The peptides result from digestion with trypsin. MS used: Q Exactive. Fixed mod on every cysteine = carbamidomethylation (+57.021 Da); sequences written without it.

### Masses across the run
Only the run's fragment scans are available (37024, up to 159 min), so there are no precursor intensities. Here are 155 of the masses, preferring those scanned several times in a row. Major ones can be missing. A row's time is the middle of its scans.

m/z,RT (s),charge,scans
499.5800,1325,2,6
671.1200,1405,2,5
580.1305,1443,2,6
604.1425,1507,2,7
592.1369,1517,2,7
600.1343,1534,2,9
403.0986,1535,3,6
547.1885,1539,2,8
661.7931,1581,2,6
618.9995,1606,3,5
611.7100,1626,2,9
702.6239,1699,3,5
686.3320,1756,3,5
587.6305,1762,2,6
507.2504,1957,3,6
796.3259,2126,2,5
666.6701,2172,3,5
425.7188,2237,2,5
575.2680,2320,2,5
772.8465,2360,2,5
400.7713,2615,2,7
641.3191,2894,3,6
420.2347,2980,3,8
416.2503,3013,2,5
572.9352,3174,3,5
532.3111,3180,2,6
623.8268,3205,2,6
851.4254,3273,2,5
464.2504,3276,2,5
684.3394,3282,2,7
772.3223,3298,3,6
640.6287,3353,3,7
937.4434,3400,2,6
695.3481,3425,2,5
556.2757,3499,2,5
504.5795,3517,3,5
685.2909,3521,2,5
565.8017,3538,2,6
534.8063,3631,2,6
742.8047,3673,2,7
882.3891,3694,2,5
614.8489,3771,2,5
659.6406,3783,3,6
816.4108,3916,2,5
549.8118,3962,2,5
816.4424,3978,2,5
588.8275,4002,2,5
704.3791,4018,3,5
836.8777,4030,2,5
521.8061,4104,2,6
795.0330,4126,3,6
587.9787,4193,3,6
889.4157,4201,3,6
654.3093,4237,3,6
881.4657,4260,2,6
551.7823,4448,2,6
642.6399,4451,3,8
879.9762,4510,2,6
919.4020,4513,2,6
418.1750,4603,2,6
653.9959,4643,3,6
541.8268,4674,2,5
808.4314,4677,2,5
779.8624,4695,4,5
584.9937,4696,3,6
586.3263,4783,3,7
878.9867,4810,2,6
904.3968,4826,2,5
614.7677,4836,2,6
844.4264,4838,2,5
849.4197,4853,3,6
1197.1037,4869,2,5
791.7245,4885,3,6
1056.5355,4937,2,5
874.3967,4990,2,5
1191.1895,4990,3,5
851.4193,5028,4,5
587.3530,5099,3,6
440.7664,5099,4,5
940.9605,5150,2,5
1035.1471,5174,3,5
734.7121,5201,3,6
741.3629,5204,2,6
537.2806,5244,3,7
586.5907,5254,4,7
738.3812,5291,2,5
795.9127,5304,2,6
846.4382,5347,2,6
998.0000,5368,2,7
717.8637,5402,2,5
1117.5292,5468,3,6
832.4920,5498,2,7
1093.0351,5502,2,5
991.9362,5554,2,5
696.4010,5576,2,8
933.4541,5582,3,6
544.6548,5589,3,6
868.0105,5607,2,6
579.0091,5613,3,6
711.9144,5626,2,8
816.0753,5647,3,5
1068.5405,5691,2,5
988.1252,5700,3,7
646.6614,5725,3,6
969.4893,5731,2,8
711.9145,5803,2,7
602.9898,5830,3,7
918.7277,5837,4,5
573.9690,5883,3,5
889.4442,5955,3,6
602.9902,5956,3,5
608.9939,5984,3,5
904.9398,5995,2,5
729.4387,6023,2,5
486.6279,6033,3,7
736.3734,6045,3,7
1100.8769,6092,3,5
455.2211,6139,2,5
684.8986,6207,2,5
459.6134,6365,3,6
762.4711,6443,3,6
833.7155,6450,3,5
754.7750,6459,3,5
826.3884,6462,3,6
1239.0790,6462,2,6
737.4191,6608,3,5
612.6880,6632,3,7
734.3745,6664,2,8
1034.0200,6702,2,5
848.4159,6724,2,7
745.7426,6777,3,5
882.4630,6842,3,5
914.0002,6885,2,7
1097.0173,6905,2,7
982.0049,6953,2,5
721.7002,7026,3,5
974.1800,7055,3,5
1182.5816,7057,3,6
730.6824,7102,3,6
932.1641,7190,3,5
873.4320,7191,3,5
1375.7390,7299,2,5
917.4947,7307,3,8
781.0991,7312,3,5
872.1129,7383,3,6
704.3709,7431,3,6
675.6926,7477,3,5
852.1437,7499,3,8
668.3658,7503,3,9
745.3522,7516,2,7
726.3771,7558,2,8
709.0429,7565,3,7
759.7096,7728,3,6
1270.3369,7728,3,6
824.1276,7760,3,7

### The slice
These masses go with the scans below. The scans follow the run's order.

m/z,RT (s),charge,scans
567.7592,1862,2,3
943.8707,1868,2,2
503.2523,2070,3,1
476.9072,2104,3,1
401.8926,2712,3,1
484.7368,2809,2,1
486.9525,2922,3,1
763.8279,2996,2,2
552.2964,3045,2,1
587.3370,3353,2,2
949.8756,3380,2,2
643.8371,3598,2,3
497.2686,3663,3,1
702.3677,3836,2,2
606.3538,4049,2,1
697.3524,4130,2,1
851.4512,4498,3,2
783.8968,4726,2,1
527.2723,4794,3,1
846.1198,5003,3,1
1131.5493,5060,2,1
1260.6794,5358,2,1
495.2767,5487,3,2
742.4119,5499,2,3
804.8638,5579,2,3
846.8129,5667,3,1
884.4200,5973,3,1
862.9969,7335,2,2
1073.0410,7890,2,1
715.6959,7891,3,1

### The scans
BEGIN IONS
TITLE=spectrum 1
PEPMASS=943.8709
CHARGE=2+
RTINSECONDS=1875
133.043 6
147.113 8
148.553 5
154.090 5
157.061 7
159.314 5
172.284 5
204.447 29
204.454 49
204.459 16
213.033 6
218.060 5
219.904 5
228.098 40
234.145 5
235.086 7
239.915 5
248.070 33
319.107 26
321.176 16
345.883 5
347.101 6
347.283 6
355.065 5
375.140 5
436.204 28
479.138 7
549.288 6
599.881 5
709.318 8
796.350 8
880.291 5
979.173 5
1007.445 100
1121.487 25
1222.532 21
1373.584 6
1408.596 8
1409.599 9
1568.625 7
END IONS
Call: SCACGETNPNSCIDSSK (prob. 0.99)
Explained peaks: 133.043: imm(C(cam)) | 147.113: y1 | 218.060: int CG | 234.145: y2 | 248.070: b2 | 319.107: b3 | 321.176: y3 | 347.101: int CGE | 436.204: y4 | 479.138: b4 | 549.288: y5 | 709.318: y6 | 796.350: y7 | 880.291: b8 | 1007.445: y9 | 1121.487: y10 | 1222.532: y11 | 1408.596: y13 | 1409.599: y13 isotope | 1568.625: y14

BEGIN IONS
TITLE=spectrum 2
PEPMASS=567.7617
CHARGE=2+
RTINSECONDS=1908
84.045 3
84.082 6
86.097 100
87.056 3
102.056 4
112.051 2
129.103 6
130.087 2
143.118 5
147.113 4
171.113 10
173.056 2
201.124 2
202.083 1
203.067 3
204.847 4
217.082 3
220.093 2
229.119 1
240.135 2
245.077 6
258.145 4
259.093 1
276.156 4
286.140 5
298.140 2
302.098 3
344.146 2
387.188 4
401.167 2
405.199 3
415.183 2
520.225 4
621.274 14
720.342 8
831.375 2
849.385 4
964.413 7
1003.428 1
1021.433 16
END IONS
Call: IGDEVTDEEK (prob. 0.99)
Explained peaks: 84.045: imm(E-H2O) | 84.082: imm(K-NH3) | 86.097: imm(L/I) | 102.056: imm(E) | 129.103: y1-H2O | 130.087: y1-NH3 | 143.118: a2 | 147.113: y1 | 171.113: b2 | 173.056: int GD | 201.124: int VT | 217.082: int TD | 229.119: int EV | 245.077: int DE | 258.145: a3 | 259.093: int EE | 276.156: y2 | 286.140: b3 | 302.098: int GDE | 344.146: int DEV | 387.188: y3-H2O | 401.167: int GDEV | 405.199: y3 | 415.183: b4 | 520.225: y4 | 621.274: y5 | 720.342: y6 | 831.375: y7-H2O | 849.385: y7 | 964.413: y8 | 1003.428: y9-H2O | 1021.433: y9

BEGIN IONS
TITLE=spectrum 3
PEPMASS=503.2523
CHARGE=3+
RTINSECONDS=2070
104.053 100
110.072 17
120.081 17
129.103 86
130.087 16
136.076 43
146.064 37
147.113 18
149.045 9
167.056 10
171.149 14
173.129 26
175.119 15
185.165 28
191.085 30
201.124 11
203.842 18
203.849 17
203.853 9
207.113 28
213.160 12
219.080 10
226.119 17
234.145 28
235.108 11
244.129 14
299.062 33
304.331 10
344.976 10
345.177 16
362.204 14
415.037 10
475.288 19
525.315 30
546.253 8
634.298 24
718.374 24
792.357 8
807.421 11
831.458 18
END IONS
Call: MSSDKQINELQSK (prob. 0.99)
Explained peaks: 104.053: imm(M) | 129.103: y1-H2O | 130.087: y1-NH3 | 147.113: y1 | 191.085: a2 | 219.080: b2 | 234.145: y2 | 345.177: y3-NH3 | 362.204: y3 | 475.288: y4 | 718.374: y6 | 831.458: y7

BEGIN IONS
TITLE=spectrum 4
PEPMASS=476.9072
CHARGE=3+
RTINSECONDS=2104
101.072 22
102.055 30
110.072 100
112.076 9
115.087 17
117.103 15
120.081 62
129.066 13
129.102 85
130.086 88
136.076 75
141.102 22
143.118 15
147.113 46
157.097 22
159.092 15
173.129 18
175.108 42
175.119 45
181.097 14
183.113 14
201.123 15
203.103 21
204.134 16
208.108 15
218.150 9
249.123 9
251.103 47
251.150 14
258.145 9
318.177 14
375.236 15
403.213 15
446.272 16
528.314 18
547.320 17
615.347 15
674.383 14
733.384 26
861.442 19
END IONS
Call: TTLDHQGETALSR (prob. 0.95)
Explained peaks: 101.072: imm(Q) | 102.055: imm(E) | 110.072: imm(H) | 175.108: a2 | 175.119: y1 | 203.103: b2 | 375.236: y3 | 446.272: y4 | 547.320: y5 | 733.384: y7 | 861.442: y8

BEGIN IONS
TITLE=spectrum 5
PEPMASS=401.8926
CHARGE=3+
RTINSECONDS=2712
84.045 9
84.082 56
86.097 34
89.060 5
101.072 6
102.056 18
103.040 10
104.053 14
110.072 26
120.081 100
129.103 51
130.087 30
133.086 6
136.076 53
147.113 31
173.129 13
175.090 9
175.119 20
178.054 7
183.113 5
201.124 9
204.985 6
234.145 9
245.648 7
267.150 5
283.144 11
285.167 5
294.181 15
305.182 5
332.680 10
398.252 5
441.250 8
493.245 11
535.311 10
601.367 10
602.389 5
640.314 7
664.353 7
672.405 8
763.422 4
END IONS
Call: no confident match

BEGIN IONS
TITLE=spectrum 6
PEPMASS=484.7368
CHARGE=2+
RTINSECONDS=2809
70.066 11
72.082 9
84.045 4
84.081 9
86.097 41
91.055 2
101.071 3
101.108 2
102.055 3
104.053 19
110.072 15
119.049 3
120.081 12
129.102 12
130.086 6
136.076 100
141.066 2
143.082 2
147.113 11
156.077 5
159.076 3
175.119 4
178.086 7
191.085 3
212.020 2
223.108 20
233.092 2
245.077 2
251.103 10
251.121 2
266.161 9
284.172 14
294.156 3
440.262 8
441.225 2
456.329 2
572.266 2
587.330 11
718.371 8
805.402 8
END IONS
Call: YSMFGVHK (prob. 0.99)
Explained peaks: 72.082: imm(V) | 84.081: imm(K-NH3) | 101.108: imm(K) | 104.053: imm(M) | 110.072: imm(H) | 120.081: imm(F) | 129.102: y1-H2O | 130.086: y1-NH3 | 136.076: imm(Y) | 147.113: y1 | 223.108: a2 | 233.092: b2-H2O | 251.103: b2 | 266.161: y2-H2O | 284.172: y2 | 294.156: int GVH | 440.262: y4 | 441.225: int FGVH | 587.330: y5 | 718.371: y6 | 805.402: y7

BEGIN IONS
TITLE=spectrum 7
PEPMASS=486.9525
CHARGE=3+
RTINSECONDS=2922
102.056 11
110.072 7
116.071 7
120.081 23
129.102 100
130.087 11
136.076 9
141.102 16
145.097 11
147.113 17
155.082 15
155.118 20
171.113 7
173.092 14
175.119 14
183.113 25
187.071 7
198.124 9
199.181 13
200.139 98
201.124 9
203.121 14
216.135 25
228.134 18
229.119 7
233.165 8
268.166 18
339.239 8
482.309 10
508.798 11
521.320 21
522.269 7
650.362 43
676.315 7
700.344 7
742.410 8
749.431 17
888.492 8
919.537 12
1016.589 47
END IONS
Call: NISKPGLVEAFRK (prob. 0.99)
Explained peaks: 102.056: imm(E) | 120.081: imm(F) | 129.102: y1-H2O | 130.087: y1-NH3 | 147.113: y1 | 155.082: int PG | 171.113: int GL | 183.113: int IS-H2O | 198.124: int SK-H2O | 200.139: a2 | 201.124: int IS | 216.135: int SK | 228.134: b2 | 229.119: int VE | 268.166: int PGL | 508.798: y9^2+ | 521.320: y4 | 650.362: y5 | 749.431: y6 | 919.537: y8 | 1016.589: y9

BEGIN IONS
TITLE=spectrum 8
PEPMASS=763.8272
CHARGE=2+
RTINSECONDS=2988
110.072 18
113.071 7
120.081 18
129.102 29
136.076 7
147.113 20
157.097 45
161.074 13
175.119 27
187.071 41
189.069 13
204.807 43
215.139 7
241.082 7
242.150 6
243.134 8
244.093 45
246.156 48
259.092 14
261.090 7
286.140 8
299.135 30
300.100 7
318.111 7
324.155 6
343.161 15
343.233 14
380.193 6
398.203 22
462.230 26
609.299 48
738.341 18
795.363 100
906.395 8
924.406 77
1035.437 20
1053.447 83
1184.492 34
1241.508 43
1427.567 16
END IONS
Call: REGMEEGEFSEAR (prob. 0.90)
Explained peaks: 120.081: imm(F) | 161.074: int GM-CO | 175.119: y1 | 187.071: int EG | 189.069: int GM | 241.082: int EE-H2O | 246.156: y2 | 259.092: int EE | 261.090: int ME | 300.100: int EGM-H2O | 318.111: int EGM | 462.230: y4 | 609.299: y5 | 738.341: y6 | 795.363: y7 | 906.395: y8-H2O | 924.406: y8 | 1035.437: y9-H2O | 1053.447: y9 | 1184.492: y10 | 1241.508: y11

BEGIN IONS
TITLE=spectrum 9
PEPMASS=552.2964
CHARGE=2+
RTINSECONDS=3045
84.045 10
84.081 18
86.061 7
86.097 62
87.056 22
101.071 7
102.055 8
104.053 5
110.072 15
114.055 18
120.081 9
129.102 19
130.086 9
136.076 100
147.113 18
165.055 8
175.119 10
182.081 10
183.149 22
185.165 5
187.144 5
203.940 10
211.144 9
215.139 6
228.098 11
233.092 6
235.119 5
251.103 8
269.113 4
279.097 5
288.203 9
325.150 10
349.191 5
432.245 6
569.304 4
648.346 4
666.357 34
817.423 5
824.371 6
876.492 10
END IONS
Call: [Acetyl]-ANPLPHGLDK (prob. 0.99)
Explained peaks: 84.081: imm(K-NH3) | 86.061: a1 | 86.097: imm(L/I) | 87.056: imm(N) | 110.072: imm(H) | 114.055: b1 | 129.102: y1-H2O | 130.086: y1-NH3 | 147.113: y1 | 228.098: b2 | 325.150: b3 | 432.245: y4 | 569.304: y5 | 648.346: y6-H2O | 666.357: y6 | 876.492: y8

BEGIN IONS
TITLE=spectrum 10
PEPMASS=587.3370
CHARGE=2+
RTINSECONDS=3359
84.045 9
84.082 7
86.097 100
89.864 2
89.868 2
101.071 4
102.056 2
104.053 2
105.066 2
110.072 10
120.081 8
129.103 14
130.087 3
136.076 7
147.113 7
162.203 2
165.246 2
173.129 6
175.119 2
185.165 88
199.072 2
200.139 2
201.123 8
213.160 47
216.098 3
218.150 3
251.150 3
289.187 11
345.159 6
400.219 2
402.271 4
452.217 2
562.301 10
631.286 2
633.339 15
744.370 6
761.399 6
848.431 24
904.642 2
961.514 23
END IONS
Call: LVLSQACLAAK (prob. 0.99)
Explained peaks: 84.045: imm(Q-NH3) | 84.082: imm(K-NH3) | 86.097: imm(L/I) | 101.071: imm(Q) | 129.103: y1-H2O | 130.087: y1-NH3 | 147.113: y1 | 185.165: a2 | 200.139: y2-H2O | 201.123: y2-NH3 | 213.160: b2 | 216.098: int SQ | 218.150: y2 | 289.187: y3 | 345.159: int ACL | 400.219: int LSQA | 402.271: y4 | 562.301: y5 | 633.339: y6 | 744.370: y7-NH3 | 761.399: y7 | 848.431: y8 | 961.514: y9

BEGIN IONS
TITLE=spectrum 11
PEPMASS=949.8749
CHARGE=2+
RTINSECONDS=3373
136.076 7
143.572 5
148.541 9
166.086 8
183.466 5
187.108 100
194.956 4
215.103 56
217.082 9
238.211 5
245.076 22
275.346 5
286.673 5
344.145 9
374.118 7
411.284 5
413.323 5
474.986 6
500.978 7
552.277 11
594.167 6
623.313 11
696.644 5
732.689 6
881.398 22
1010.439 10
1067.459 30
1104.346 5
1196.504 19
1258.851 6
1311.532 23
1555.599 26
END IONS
Call: DVEDEDEGEEEARETF (prob. 0.99)
Explained peaks: 166.086: y1 | 187.108: a2 | 215.103: b2 | 217.082: int ED-CO | 245.076: int ED | 344.145: b3 | 374.118: int EDE | 552.277: y4 | 623.313: y5 | 881.398: y7 | 1010.439: y8 | 1067.459: y9 | 1196.504: y10 | 1311.532: y11 | 1555.599: y13

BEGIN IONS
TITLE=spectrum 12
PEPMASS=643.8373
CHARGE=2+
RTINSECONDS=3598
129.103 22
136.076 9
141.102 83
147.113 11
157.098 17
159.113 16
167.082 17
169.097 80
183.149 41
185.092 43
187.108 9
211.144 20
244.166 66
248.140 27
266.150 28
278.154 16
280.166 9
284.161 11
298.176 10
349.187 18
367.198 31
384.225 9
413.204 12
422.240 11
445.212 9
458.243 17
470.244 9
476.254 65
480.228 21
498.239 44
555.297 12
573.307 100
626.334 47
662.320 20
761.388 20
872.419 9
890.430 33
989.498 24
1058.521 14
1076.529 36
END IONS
Call: LPSVEVMEGTPK (prob. 0.99)
Explained peaks: 129.103: y1-H2O | 147.113: y1 | 183.149: a2 | 211.144: b2 | 244.166: y2 | 266.150: int PSV-H2O | 280.166: b3-H2O | 284.161: int PSV | 298.176: b3 | 384.225: y4-H2O | 413.204: int PSVE | 662.320: y6 | 761.388: y7 | 872.419: y8-H2O | 890.430: y8 | 989.498: y9 | 1058.521: y10-H2O | 1076.529: y10

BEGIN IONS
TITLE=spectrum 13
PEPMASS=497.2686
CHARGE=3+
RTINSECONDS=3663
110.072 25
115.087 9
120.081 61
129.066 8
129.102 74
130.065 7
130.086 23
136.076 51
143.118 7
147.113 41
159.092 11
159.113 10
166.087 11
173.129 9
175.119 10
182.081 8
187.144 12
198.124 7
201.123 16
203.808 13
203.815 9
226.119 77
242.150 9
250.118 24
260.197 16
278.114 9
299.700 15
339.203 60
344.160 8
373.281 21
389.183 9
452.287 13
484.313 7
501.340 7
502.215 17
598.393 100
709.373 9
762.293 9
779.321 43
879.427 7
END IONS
Call: NYKEEDIPQILK (prob. 0.99)
Explained peaks: 129.102: y1-H2O | 130.086: y1-NH3 | 136.076: imm(Y) | 147.113: y1 | 187.144: y3^2+ | 198.124: int PQ-CO | 226.119: int PQ | 242.150: int QI | 250.118: a2 | 260.197: y2 | 278.114: b2 | 299.700: y5^2+ | 339.203: int IPQ | 373.281: y3 | 389.183: b3-NH3 | 452.287: int IPQI | 484.313: y4-NH3 | 501.340: y4 | 502.215: int KEED | 598.393: y5 | 762.293: b6-NH3 | 779.321: b6

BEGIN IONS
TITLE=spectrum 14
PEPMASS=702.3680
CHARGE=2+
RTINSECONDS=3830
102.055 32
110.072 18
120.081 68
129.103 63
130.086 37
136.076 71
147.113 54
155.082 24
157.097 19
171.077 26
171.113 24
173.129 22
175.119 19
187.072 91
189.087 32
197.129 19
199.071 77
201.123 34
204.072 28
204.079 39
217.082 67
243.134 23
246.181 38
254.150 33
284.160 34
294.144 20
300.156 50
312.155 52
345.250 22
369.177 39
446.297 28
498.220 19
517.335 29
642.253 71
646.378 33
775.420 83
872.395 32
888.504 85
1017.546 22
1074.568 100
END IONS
Call: ESIGEIEEATVVK (prob. 0.99)
Explained peaks: 102.055: a1 | 129.103: y1-H2O | 130.086: y1-NH3 | 147.113: y1 | 171.113: int IG | 173.129: int SI-CO | 187.072: int GE | 189.087: a2 | 199.071: b2-H2O | 201.123: int SI | 217.082: b2 | 243.134: int EI | 246.181: y2 | 300.156: int IGE | 312.155: b3-H2O | 345.250: y3 | 369.177: b4-H2O | 446.297: y4 | 498.220: b5-H2O | 517.335: y5 | 646.378: y6 | 775.420: y7 | 888.504: y8 | 1017.546: y9 | 1074.568: y10

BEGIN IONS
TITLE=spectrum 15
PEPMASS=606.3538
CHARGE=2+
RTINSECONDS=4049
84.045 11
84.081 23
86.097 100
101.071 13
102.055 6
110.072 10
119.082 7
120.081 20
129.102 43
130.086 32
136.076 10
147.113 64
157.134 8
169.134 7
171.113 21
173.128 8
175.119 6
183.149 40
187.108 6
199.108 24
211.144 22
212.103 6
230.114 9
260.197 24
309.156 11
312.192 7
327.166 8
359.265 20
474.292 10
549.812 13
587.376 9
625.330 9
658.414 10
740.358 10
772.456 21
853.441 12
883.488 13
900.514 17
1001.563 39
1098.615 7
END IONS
Call: LPTQNALDVLK (prob. 0.99)
Explained peaks: 84.045: imm(Q-NH3) | 84.081: imm(K-NH3) | 86.097: imm(L/I) | 101.071: imm(Q) | 129.102: y1-H2O | 130.086: y1-NH3 | 147.113: y1 | 171.113: int PT-CO | 183.149: a2 | 199.108: int PT | 211.144: b2 | 212.103: int TQ-H2O | 230.114: int TQ | 260.197: y2 | 309.156: int PTQ-H2O | 312.192: b3 | 327.166: int PTQ | 359.265: y3 | 474.292: y4 | 549.812: y10^2+ | 587.376: y5 | 625.330: b6 | 658.414: y6 | 772.456: y7 | 853.441: b8 | 883.488: y8-NH3 | 900.514: y8 | 1001.563: y9 | 1098.615: y10

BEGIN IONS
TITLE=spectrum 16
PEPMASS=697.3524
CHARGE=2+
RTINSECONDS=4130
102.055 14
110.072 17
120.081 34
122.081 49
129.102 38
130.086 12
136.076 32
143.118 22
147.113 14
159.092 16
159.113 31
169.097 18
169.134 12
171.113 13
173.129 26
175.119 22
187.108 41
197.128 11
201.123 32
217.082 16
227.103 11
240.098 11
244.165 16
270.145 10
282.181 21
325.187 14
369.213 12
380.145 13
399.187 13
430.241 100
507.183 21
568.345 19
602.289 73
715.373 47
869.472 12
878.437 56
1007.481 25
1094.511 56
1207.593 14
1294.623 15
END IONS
Call: VSISSEKESNWK (prob. 0.85)
Explained peaks: 102.055: imm(E) | 129.102: y1-H2O | 130.086: y1-NH3 | 147.113: y1 | 159.092: imm(W) | 159.113: a2 | 169.097: b2-H2O | 187.108: b2 | 282.181: b3-H2O | 369.213: b4-H2O | 1007.481: y8 | 1094.511: y9 | 1207.593: y10 | 1294.623: y11

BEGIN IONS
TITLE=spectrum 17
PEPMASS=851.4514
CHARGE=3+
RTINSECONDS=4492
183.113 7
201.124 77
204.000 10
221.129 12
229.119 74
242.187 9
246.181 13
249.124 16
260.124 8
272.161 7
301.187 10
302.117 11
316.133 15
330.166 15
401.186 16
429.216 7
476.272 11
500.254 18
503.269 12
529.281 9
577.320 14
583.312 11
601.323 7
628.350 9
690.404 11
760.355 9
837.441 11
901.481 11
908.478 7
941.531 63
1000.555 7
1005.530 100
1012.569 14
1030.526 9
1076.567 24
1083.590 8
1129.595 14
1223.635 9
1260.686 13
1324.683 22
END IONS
Call: VETGTLKPGM[Oxidation]VVTFAPAM[Oxidation]LTTEVK (prob. 0.98)
Explained peaks: 201.124: a2 | 221.129: int TF-CO | 229.119: b2 | 242.187: int LK | 246.181: y2 | 249.124: int TF | 260.124: int TGT | 272.161: int GTL | 302.117: int PGM[Oxidation] | 316.133: int PAM[Oxidation] | 330.166: b3 | 401.186: int PGM[Oxidation]V | 429.216: int PAM[Oxidation]L | 476.272: y4 | 500.254: int PGM[Oxidation]VV | 503.269: y9^2+ | 577.320: y5 | 583.312: b6-H2O | 601.323: b6 | 690.404: y6 | 837.441: y7 | 908.478: y8 | 941.531: y9-CH4SO | 1005.530: y9 | 1012.569: y10-CH4SO | 1030.526: b10 | 1076.567: y10 | 1083.590: y20^2+ | 1129.595: b11 | 1223.635: y11 | 1260.686: y12-CH4SO | 1324.683: y12

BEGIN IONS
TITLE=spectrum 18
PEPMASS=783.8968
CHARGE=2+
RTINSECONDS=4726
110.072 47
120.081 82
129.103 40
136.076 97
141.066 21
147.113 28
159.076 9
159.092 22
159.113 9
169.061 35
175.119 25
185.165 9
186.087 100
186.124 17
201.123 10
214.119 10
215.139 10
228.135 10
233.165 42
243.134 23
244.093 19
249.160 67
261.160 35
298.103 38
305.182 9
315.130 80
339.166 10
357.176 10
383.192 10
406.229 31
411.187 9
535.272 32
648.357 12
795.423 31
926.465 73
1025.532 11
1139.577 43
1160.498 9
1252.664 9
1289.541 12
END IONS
Call: ANELNVMFIETSAK (prob. 0.99)
Explained peaks: 120.081: imm(F) | 129.103: y1-H2O | 141.066: int SA-H2O | 147.113: y1 | 159.076: int SA | 169.061: b2-NH3 | 186.087: b2 | 186.124: int NV-CO | 201.123: y2-NH3 | 214.119: int NV | 215.139: int EL-CO | 228.135: int LN | 233.165: int FI-CO | 243.134: int EL | 244.093: int NE | 261.160: int FI | 298.103: b3-NH3 | 305.182: y3 | 315.130: b3 | 339.166: int NEL-H2O | 357.176: int NEL | 406.229: y4 | 411.187: b4-NH3 | 535.272: y5 | 648.357: y6 | 795.423: y7 | 926.465: y8 | 1025.532: y9 | 1139.577: y10 | 1252.664: y11

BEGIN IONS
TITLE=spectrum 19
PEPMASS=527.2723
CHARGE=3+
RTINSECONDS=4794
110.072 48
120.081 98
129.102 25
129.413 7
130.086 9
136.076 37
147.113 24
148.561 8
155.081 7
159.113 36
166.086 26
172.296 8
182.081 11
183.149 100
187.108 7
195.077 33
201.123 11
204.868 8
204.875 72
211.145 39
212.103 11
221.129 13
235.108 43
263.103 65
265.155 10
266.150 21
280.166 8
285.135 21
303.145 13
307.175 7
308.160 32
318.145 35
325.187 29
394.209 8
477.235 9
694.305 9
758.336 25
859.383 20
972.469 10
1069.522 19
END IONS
Call: NPLSVPLTNGHFHF (prob. 0.99)
Explained peaks: 110.072: imm(H) | 120.081: imm(F) | 166.086: y1 | 195.077: b2-NH3 | 212.103: b2 | 285.135: y2-H2O | 303.145: y2 | 307.175: b3-H2O | 308.160: b3-NH3 | 325.187: b3 | 394.209: b4-H2O | 758.336: y6 | 859.383: y7 | 972.469: y8 | 1069.522: y9

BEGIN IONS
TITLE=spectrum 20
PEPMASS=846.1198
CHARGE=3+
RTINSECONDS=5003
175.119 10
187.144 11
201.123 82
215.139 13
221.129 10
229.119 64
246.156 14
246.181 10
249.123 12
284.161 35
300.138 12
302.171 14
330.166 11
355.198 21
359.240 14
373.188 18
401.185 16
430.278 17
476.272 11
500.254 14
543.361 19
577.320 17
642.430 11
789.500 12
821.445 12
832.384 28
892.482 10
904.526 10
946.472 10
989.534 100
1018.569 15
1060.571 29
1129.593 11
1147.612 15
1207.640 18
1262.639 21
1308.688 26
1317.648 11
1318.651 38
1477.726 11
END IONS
Compared with scan 17, the neutral mass is about 15.99 Da lighter. Shared peaks include that scan's b2, b3, b11, y2, y4 and y5. Moved by the same mass: that scan's y7 to 821.445, y8 to 892.482, y9 to 989.534, y10 to 1060.571, y11 to 1207.640.
Call: VETGTLKPGM[Oxidation]VVTFAPAMLTTEVK (prob. 0.98)
Explained peaks: 187.144: int TL-CO | 201.123: a2 | 215.139: int TL | 221.129: int TF-CO | 229.119: b2 | 246.181: y2 | 249.123: int TF | 300.138: int PAM | 302.171: a3 | 330.166: b3 | 401.185: int PGM[Oxidation]V | 476.272: y4 | 500.254: int PGM[Oxidation]VV | 577.320: y5 | 821.445: y7 | 892.482: y8 | 989.534: y9 | 1060.571: y10 | 1129.593: b11 | 1207.640: y11 | 1308.688: y12

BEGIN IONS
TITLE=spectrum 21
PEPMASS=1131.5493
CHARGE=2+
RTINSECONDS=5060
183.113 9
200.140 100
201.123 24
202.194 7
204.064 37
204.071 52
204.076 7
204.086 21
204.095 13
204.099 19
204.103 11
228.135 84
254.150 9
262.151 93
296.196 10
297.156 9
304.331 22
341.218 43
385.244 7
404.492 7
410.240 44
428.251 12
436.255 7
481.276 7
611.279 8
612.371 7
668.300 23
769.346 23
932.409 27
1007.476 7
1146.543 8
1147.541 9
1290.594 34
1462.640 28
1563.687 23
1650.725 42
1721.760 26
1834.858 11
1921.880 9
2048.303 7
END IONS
Call: NILSLASTGDGSTLYTGSFDSR (prob. 0.99)
Explained peaks: 183.113: int LS-H2O | 200.140: a2 | 201.123: int LS | 228.135: b2 | 262.151: y2 | 341.218: b3 | 385.244: int LSLA | 410.240: b4-H2O | 428.251: b4 | 611.279: y5 | 612.371: b6 | 668.300: y6 | 769.346: y7 | 932.409: y8 | 1146.543: y10 | 1147.541: y10 isotope | 1290.594: y12 | 1462.640: y14 | 1563.687: y15 | 1650.725: y16 | 1721.760: y17 | 1834.858: y18 | 1921.880: y19

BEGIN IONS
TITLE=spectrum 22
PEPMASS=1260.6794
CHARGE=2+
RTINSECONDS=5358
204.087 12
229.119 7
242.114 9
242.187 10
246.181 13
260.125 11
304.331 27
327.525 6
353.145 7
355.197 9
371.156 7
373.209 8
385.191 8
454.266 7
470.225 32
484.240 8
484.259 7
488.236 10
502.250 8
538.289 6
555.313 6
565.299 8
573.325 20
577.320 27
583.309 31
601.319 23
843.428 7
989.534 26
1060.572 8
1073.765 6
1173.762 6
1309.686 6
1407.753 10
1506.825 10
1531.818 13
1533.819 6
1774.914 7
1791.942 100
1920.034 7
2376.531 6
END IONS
Relative to scan 20, this peptide measures about 15.99 Da lighter. Shared peaks include that scan's b2, y2, y5, y9 and y10.
Call: VETGTLKPGMVVTFAPAMLTTEVK (prob. 0.90)
Explained peaks: 229.119: b2 | 242.114: int TGT-H2O | 242.187: int LK | 246.181: y2 | 260.125: int TGT | 373.209: int TGTL | 385.191: int PGMV | 470.225: b5-H2O | 484.259: int PGMVV | 488.236: b5 | 573.325: a6 | 577.320: y5 | 583.309: b6-H2O | 601.319: b6 | 989.534: y9 | 1060.572: y10 | 1407.753: y13 | 1506.825: y14 | 1531.818: b15 | 1774.914: y17-NH3 | 1791.942: y17 | 1920.034: y18

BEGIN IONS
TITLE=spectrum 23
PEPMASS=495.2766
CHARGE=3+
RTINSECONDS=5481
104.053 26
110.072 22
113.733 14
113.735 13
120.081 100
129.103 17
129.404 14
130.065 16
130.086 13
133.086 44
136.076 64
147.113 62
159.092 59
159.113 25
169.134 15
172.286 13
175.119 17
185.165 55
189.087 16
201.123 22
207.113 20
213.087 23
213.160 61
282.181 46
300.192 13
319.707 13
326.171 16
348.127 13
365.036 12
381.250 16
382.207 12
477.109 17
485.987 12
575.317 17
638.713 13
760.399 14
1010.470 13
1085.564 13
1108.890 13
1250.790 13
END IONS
Call: VLSVPDINAWIEK (prob. 0.99)
Explained peaks: 129.103: y1-H2O | 130.086: y1-NH3 | 147.113: y1 | 159.092: imm(W) | 185.165: a2 | 213.160: b2 | 282.181: b3-H2O | 300.192: b3 | 326.171: int PDI | 381.250: b4-H2O | 575.317: y4 | 760.399: y6 | 1085.564: y9

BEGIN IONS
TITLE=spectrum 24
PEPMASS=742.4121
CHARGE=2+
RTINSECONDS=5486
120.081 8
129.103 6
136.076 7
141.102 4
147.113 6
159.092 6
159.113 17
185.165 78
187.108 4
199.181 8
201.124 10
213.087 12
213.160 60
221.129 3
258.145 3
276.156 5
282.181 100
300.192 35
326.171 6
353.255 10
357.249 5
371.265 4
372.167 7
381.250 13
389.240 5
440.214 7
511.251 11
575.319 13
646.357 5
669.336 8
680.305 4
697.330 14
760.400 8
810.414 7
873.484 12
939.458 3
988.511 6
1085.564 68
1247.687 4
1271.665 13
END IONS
The same neutral mass as scan 23, in a different charge state and at about the same time. Shared peaks include that scan's b2, b3, y1, y4, y6 and y9.
Call: VLSVPDINAWIEK (prob. 0.99)
Explained peaks: 129.103: y1-H2O | 147.113: y1 | 159.092: imm(W) | 159.113: int SV-CO | 185.165: a2 | 187.108: int SV | 201.124: int LS | 213.087: int PD | 213.160: b2 | 258.145: y2-H2O | 276.156: y2 | 282.181: b3-H2O | 300.192: b3 | 326.171: int PDI | 372.167: int NAW | 381.250: b4-H2O | 389.240: y3 | 440.214: int PDIN | 511.251: int PDINA | 575.319: y4 | 646.357: y5 | 697.330: int PDINAW | 760.400: y6 | 873.484: y7 | 988.511: y8 | 1085.564: y9 | 1271.665: y11

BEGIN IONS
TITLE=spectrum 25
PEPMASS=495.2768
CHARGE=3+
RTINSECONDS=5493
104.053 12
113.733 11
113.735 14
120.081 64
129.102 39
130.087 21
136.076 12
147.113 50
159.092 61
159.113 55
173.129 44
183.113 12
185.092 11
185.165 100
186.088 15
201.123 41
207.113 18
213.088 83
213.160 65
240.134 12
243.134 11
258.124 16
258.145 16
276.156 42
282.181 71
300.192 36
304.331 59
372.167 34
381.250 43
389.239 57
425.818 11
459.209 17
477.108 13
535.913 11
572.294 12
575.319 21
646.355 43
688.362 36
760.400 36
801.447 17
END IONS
Same precursor as scan 23 and at about the same time. Shared peaks include scan 23's b2, b3, y1, y4 and y6.
Call: VLSVPDINAWIEK (prob. 0.99)
Explained peaks: 129.102: y1-H2O | 130.087: y1-NH3 | 147.113: y1 | 159.092: imm(W) | 173.129: int LS-CO | 183.113: int LS-H2O | 185.092: int PD-CO | 185.165: a2 | 186.088: int NA | 201.123: int LS | 213.088: int PD | 213.160: b2 | 243.134: int IE | 258.124: int AW | 258.145: y2-H2O | 276.156: y2 | 282.181: b3-H2O | 300.192: b3 | 372.167: int NAW | 381.250: b4-H2O | 389.239: y3 | 575.319: y4 | 646.355: y5 | 760.400: y6

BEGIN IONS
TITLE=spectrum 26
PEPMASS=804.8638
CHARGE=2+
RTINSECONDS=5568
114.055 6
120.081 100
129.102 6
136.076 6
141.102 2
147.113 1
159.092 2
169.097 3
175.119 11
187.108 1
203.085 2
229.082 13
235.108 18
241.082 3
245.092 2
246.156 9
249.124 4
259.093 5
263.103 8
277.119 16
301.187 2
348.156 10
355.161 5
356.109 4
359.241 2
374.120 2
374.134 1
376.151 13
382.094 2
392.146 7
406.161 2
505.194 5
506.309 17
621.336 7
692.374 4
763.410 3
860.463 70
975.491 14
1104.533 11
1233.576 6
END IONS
Call: [Acetyl]-ADFEEDPAADFLAR (prob. 0.99)
Explained peaks: 114.055: b1 | 120.081: imm(F) | 141.102: int PA-CO | 169.097: int PA | 175.119: y1 | 229.082: b2 | 235.108: int DF-CO | 241.082: int EE-H2O | 246.156: y2 | 249.124: int FE-CO | 259.093: int EE | 263.103: int DF | 277.119: int FE | 348.156: a3 | 355.161: int DPAA | 356.109: int EED-H2O | 359.241: y3 | 374.120: int EED | 374.134: int DFE-H2O | 376.151: b3 | 392.146: int DFE | 406.161: int FEE | 505.194: b4 | 506.309: y4 | 621.336: y5 | 692.374: y6 | 763.410: y7 | 860.463: y8 | 975.491: y9 | 1104.533: y10 | 1233.576: y11

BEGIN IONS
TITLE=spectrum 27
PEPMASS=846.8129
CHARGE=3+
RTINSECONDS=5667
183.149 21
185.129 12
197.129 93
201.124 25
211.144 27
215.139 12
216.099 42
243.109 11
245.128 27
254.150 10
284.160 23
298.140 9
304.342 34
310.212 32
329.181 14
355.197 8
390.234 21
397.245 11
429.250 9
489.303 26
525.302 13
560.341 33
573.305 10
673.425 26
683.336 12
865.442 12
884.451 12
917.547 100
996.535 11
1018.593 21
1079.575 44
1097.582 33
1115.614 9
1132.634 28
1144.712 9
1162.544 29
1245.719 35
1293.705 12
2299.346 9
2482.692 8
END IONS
Call: LPVSPTSNSLTPVINTPFIAVGSVK (prob. 0.99)
Explained peaks: 183.149: a2 | 185.129: int IA | 197.129: int PV | 201.124: int SL | 211.144: b2 | 215.139: int LT | 216.099: int NT | 245.128: int PF | 284.160: int PVS | 310.212: b3 | 329.181: int INT | 390.234: y4 | 397.245: b4 | 429.250: int PFIA | 489.303: y5 | 525.302: int PVINT | 560.341: y6 | 673.425: y7 | 865.442: b9-H2O | 917.547: y9 | 996.535: b10 | 1018.593: y10 | 1079.575: b11-H2O | 1097.582: b11 | 1115.614: y11-NH3 | 1132.634: y11 | 1245.719: y12 | 1293.705: b13

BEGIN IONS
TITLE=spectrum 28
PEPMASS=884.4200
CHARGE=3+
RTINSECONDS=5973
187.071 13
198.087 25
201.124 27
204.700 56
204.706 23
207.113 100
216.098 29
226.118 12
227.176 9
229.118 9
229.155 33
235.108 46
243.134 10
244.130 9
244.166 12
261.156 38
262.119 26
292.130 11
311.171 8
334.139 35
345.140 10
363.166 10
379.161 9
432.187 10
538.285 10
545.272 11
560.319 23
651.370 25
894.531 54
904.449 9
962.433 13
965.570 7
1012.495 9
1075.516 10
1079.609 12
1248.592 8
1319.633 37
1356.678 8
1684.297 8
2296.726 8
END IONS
Call: AYQSLVDFDNHLDDITQDWLNK with an M+1 precursor (prob. 0.60)
Explained peaks: 207.113: a2 | 235.108: b2 | 244.130: y2-NH3 | 261.156: y2 | 345.140: int TQD | 363.166: b3 | 379.161: int YQS | 432.187: b4-H2O | 545.272: b5-H2O | 560.319: y4 | 904.449: y7

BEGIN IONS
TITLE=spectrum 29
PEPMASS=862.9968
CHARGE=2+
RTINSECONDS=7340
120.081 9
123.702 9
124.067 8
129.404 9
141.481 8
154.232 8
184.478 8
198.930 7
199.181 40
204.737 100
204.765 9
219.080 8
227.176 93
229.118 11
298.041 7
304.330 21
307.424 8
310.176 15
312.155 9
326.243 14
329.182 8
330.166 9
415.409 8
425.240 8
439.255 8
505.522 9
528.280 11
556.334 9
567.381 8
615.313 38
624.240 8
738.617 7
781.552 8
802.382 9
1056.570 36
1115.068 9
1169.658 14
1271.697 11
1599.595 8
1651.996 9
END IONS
Call: LLVETVGSALITAFYK (prob. 0.90)
Explained peaks: 120.081: imm(F) | 199.181: a2 | 227.176: b2 | 310.176: y2 | 312.155: int VET-H2O | 326.243: b3 | 329.182: int GSAL | 330.166: int VET | 528.280: y4 | 556.334: b5 | 1169.658: y11

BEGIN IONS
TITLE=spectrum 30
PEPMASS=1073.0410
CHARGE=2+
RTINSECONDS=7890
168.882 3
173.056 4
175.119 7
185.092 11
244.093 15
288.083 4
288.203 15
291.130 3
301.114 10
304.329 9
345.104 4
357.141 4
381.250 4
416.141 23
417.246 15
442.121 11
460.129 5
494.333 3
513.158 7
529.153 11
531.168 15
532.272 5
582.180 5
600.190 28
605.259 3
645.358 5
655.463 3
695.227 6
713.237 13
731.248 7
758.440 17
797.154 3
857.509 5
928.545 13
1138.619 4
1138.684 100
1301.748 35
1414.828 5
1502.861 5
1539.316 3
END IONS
Call: [Acetyl]-AAGDGDDSLYPIAVLIDELR (prob. 0.99)
Explained peaks: 173.056: int GD | 175.119: y1 | 185.092: b2 | 244.093: int AGD | 288.083: int DGD | 288.203: y2 | 301.114: int AGDG | 345.104: int GDGD | 357.141: b4 | 381.250: int PIAV | 417.246: y3 | 494.333: int PIAVL | 532.272: y4 | 645.358: y5 | 713.237: b8-H2O | 731.248: b8 | 758.440: y6 | 857.509: y7 | 928.545: y8 | 1138.684: y10 | 1301.748: y11 | 1414.828: y12

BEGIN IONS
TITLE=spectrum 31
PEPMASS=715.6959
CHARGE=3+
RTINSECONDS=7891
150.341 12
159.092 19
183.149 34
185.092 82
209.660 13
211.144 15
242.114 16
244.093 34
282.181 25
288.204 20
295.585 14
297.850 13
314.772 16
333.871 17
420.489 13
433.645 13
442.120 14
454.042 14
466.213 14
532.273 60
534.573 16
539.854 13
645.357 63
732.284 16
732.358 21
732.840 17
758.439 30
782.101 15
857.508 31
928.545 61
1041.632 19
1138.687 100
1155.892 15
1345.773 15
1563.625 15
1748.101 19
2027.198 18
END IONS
The same neutral mass as scan 30, in a different charge state and at about the same time. Recurring here: that scan's b2, y2, y4, y5, y6, y7, y8 and y10.
Call: [Acetyl]-AAGDGDDSLYPIAVLIDELR (prob. 0.99)
Explained peaks: 183.149: int PI-CO | 185.092: b2 | 211.144: int PI | 242.114: b3 | 244.093: int AGD | 282.181: int PIA | 288.204: y2 | 532.273: y4 | 645.357: y5 | 758.439: y6 | 857.508: y7 | 928.545: y8 | 1041.632: y9 | 1138.687: y10

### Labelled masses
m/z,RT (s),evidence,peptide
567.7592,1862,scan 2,IGDEVTDEEK
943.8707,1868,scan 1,SCACGETNPNSCIDSSK
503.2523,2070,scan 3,MSSDKQINELQSK
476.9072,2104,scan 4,TTLDHQGETALSR
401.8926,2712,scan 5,unassigned
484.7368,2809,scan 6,YSMFGVHK
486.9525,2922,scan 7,NISKPGLVEAFRK
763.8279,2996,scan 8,REGMEEGEFSEAR
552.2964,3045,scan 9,[Acetyl]-ANPLPHGLDK
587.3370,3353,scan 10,LVLSQACLAAK
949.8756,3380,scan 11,DVEDEDEGEEEARETF
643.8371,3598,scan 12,LPSVEVMEGTPK
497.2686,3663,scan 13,NYKEEDIPQILK
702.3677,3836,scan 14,ESIGEIEEATVVK
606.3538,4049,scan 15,LPTQNALDVLK
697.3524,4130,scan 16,VSISSEKESNWK
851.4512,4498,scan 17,VETGTLKPGM[Oxidation]VVTFAPAM[Oxidation]LTTEVK
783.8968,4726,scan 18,ANELNVMFIETSAK
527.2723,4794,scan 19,NPLSVPLTNGHFHF
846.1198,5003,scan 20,VETGTLKPGM[Oxidation]VVTFAPAMLTTEVK
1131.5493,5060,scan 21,NILSLASTGDGSTLYTGSFDSR
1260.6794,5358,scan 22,VETGTLKPGMVVTFAPAMLTTEVK
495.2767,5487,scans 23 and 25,VLSVPDINAWIEK
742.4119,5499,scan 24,VLSVPDINAWIEK
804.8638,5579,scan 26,[Acetyl]-ADFEEDPAADFLAR
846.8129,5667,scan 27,LPVSPTSNSLTPVINTPFIAVGSVK
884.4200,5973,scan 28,AYQSLVDFDNHLDDITQDWLNK with an M+1 precursor (uncertain)
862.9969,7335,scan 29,LLVETVGSALITAFYK
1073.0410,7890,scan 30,[Acetyl]-AAGDGDDSLYPIAVLIDELR
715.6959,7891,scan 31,[Acetyl]-AAGDGDDSLYPIAVLIDELR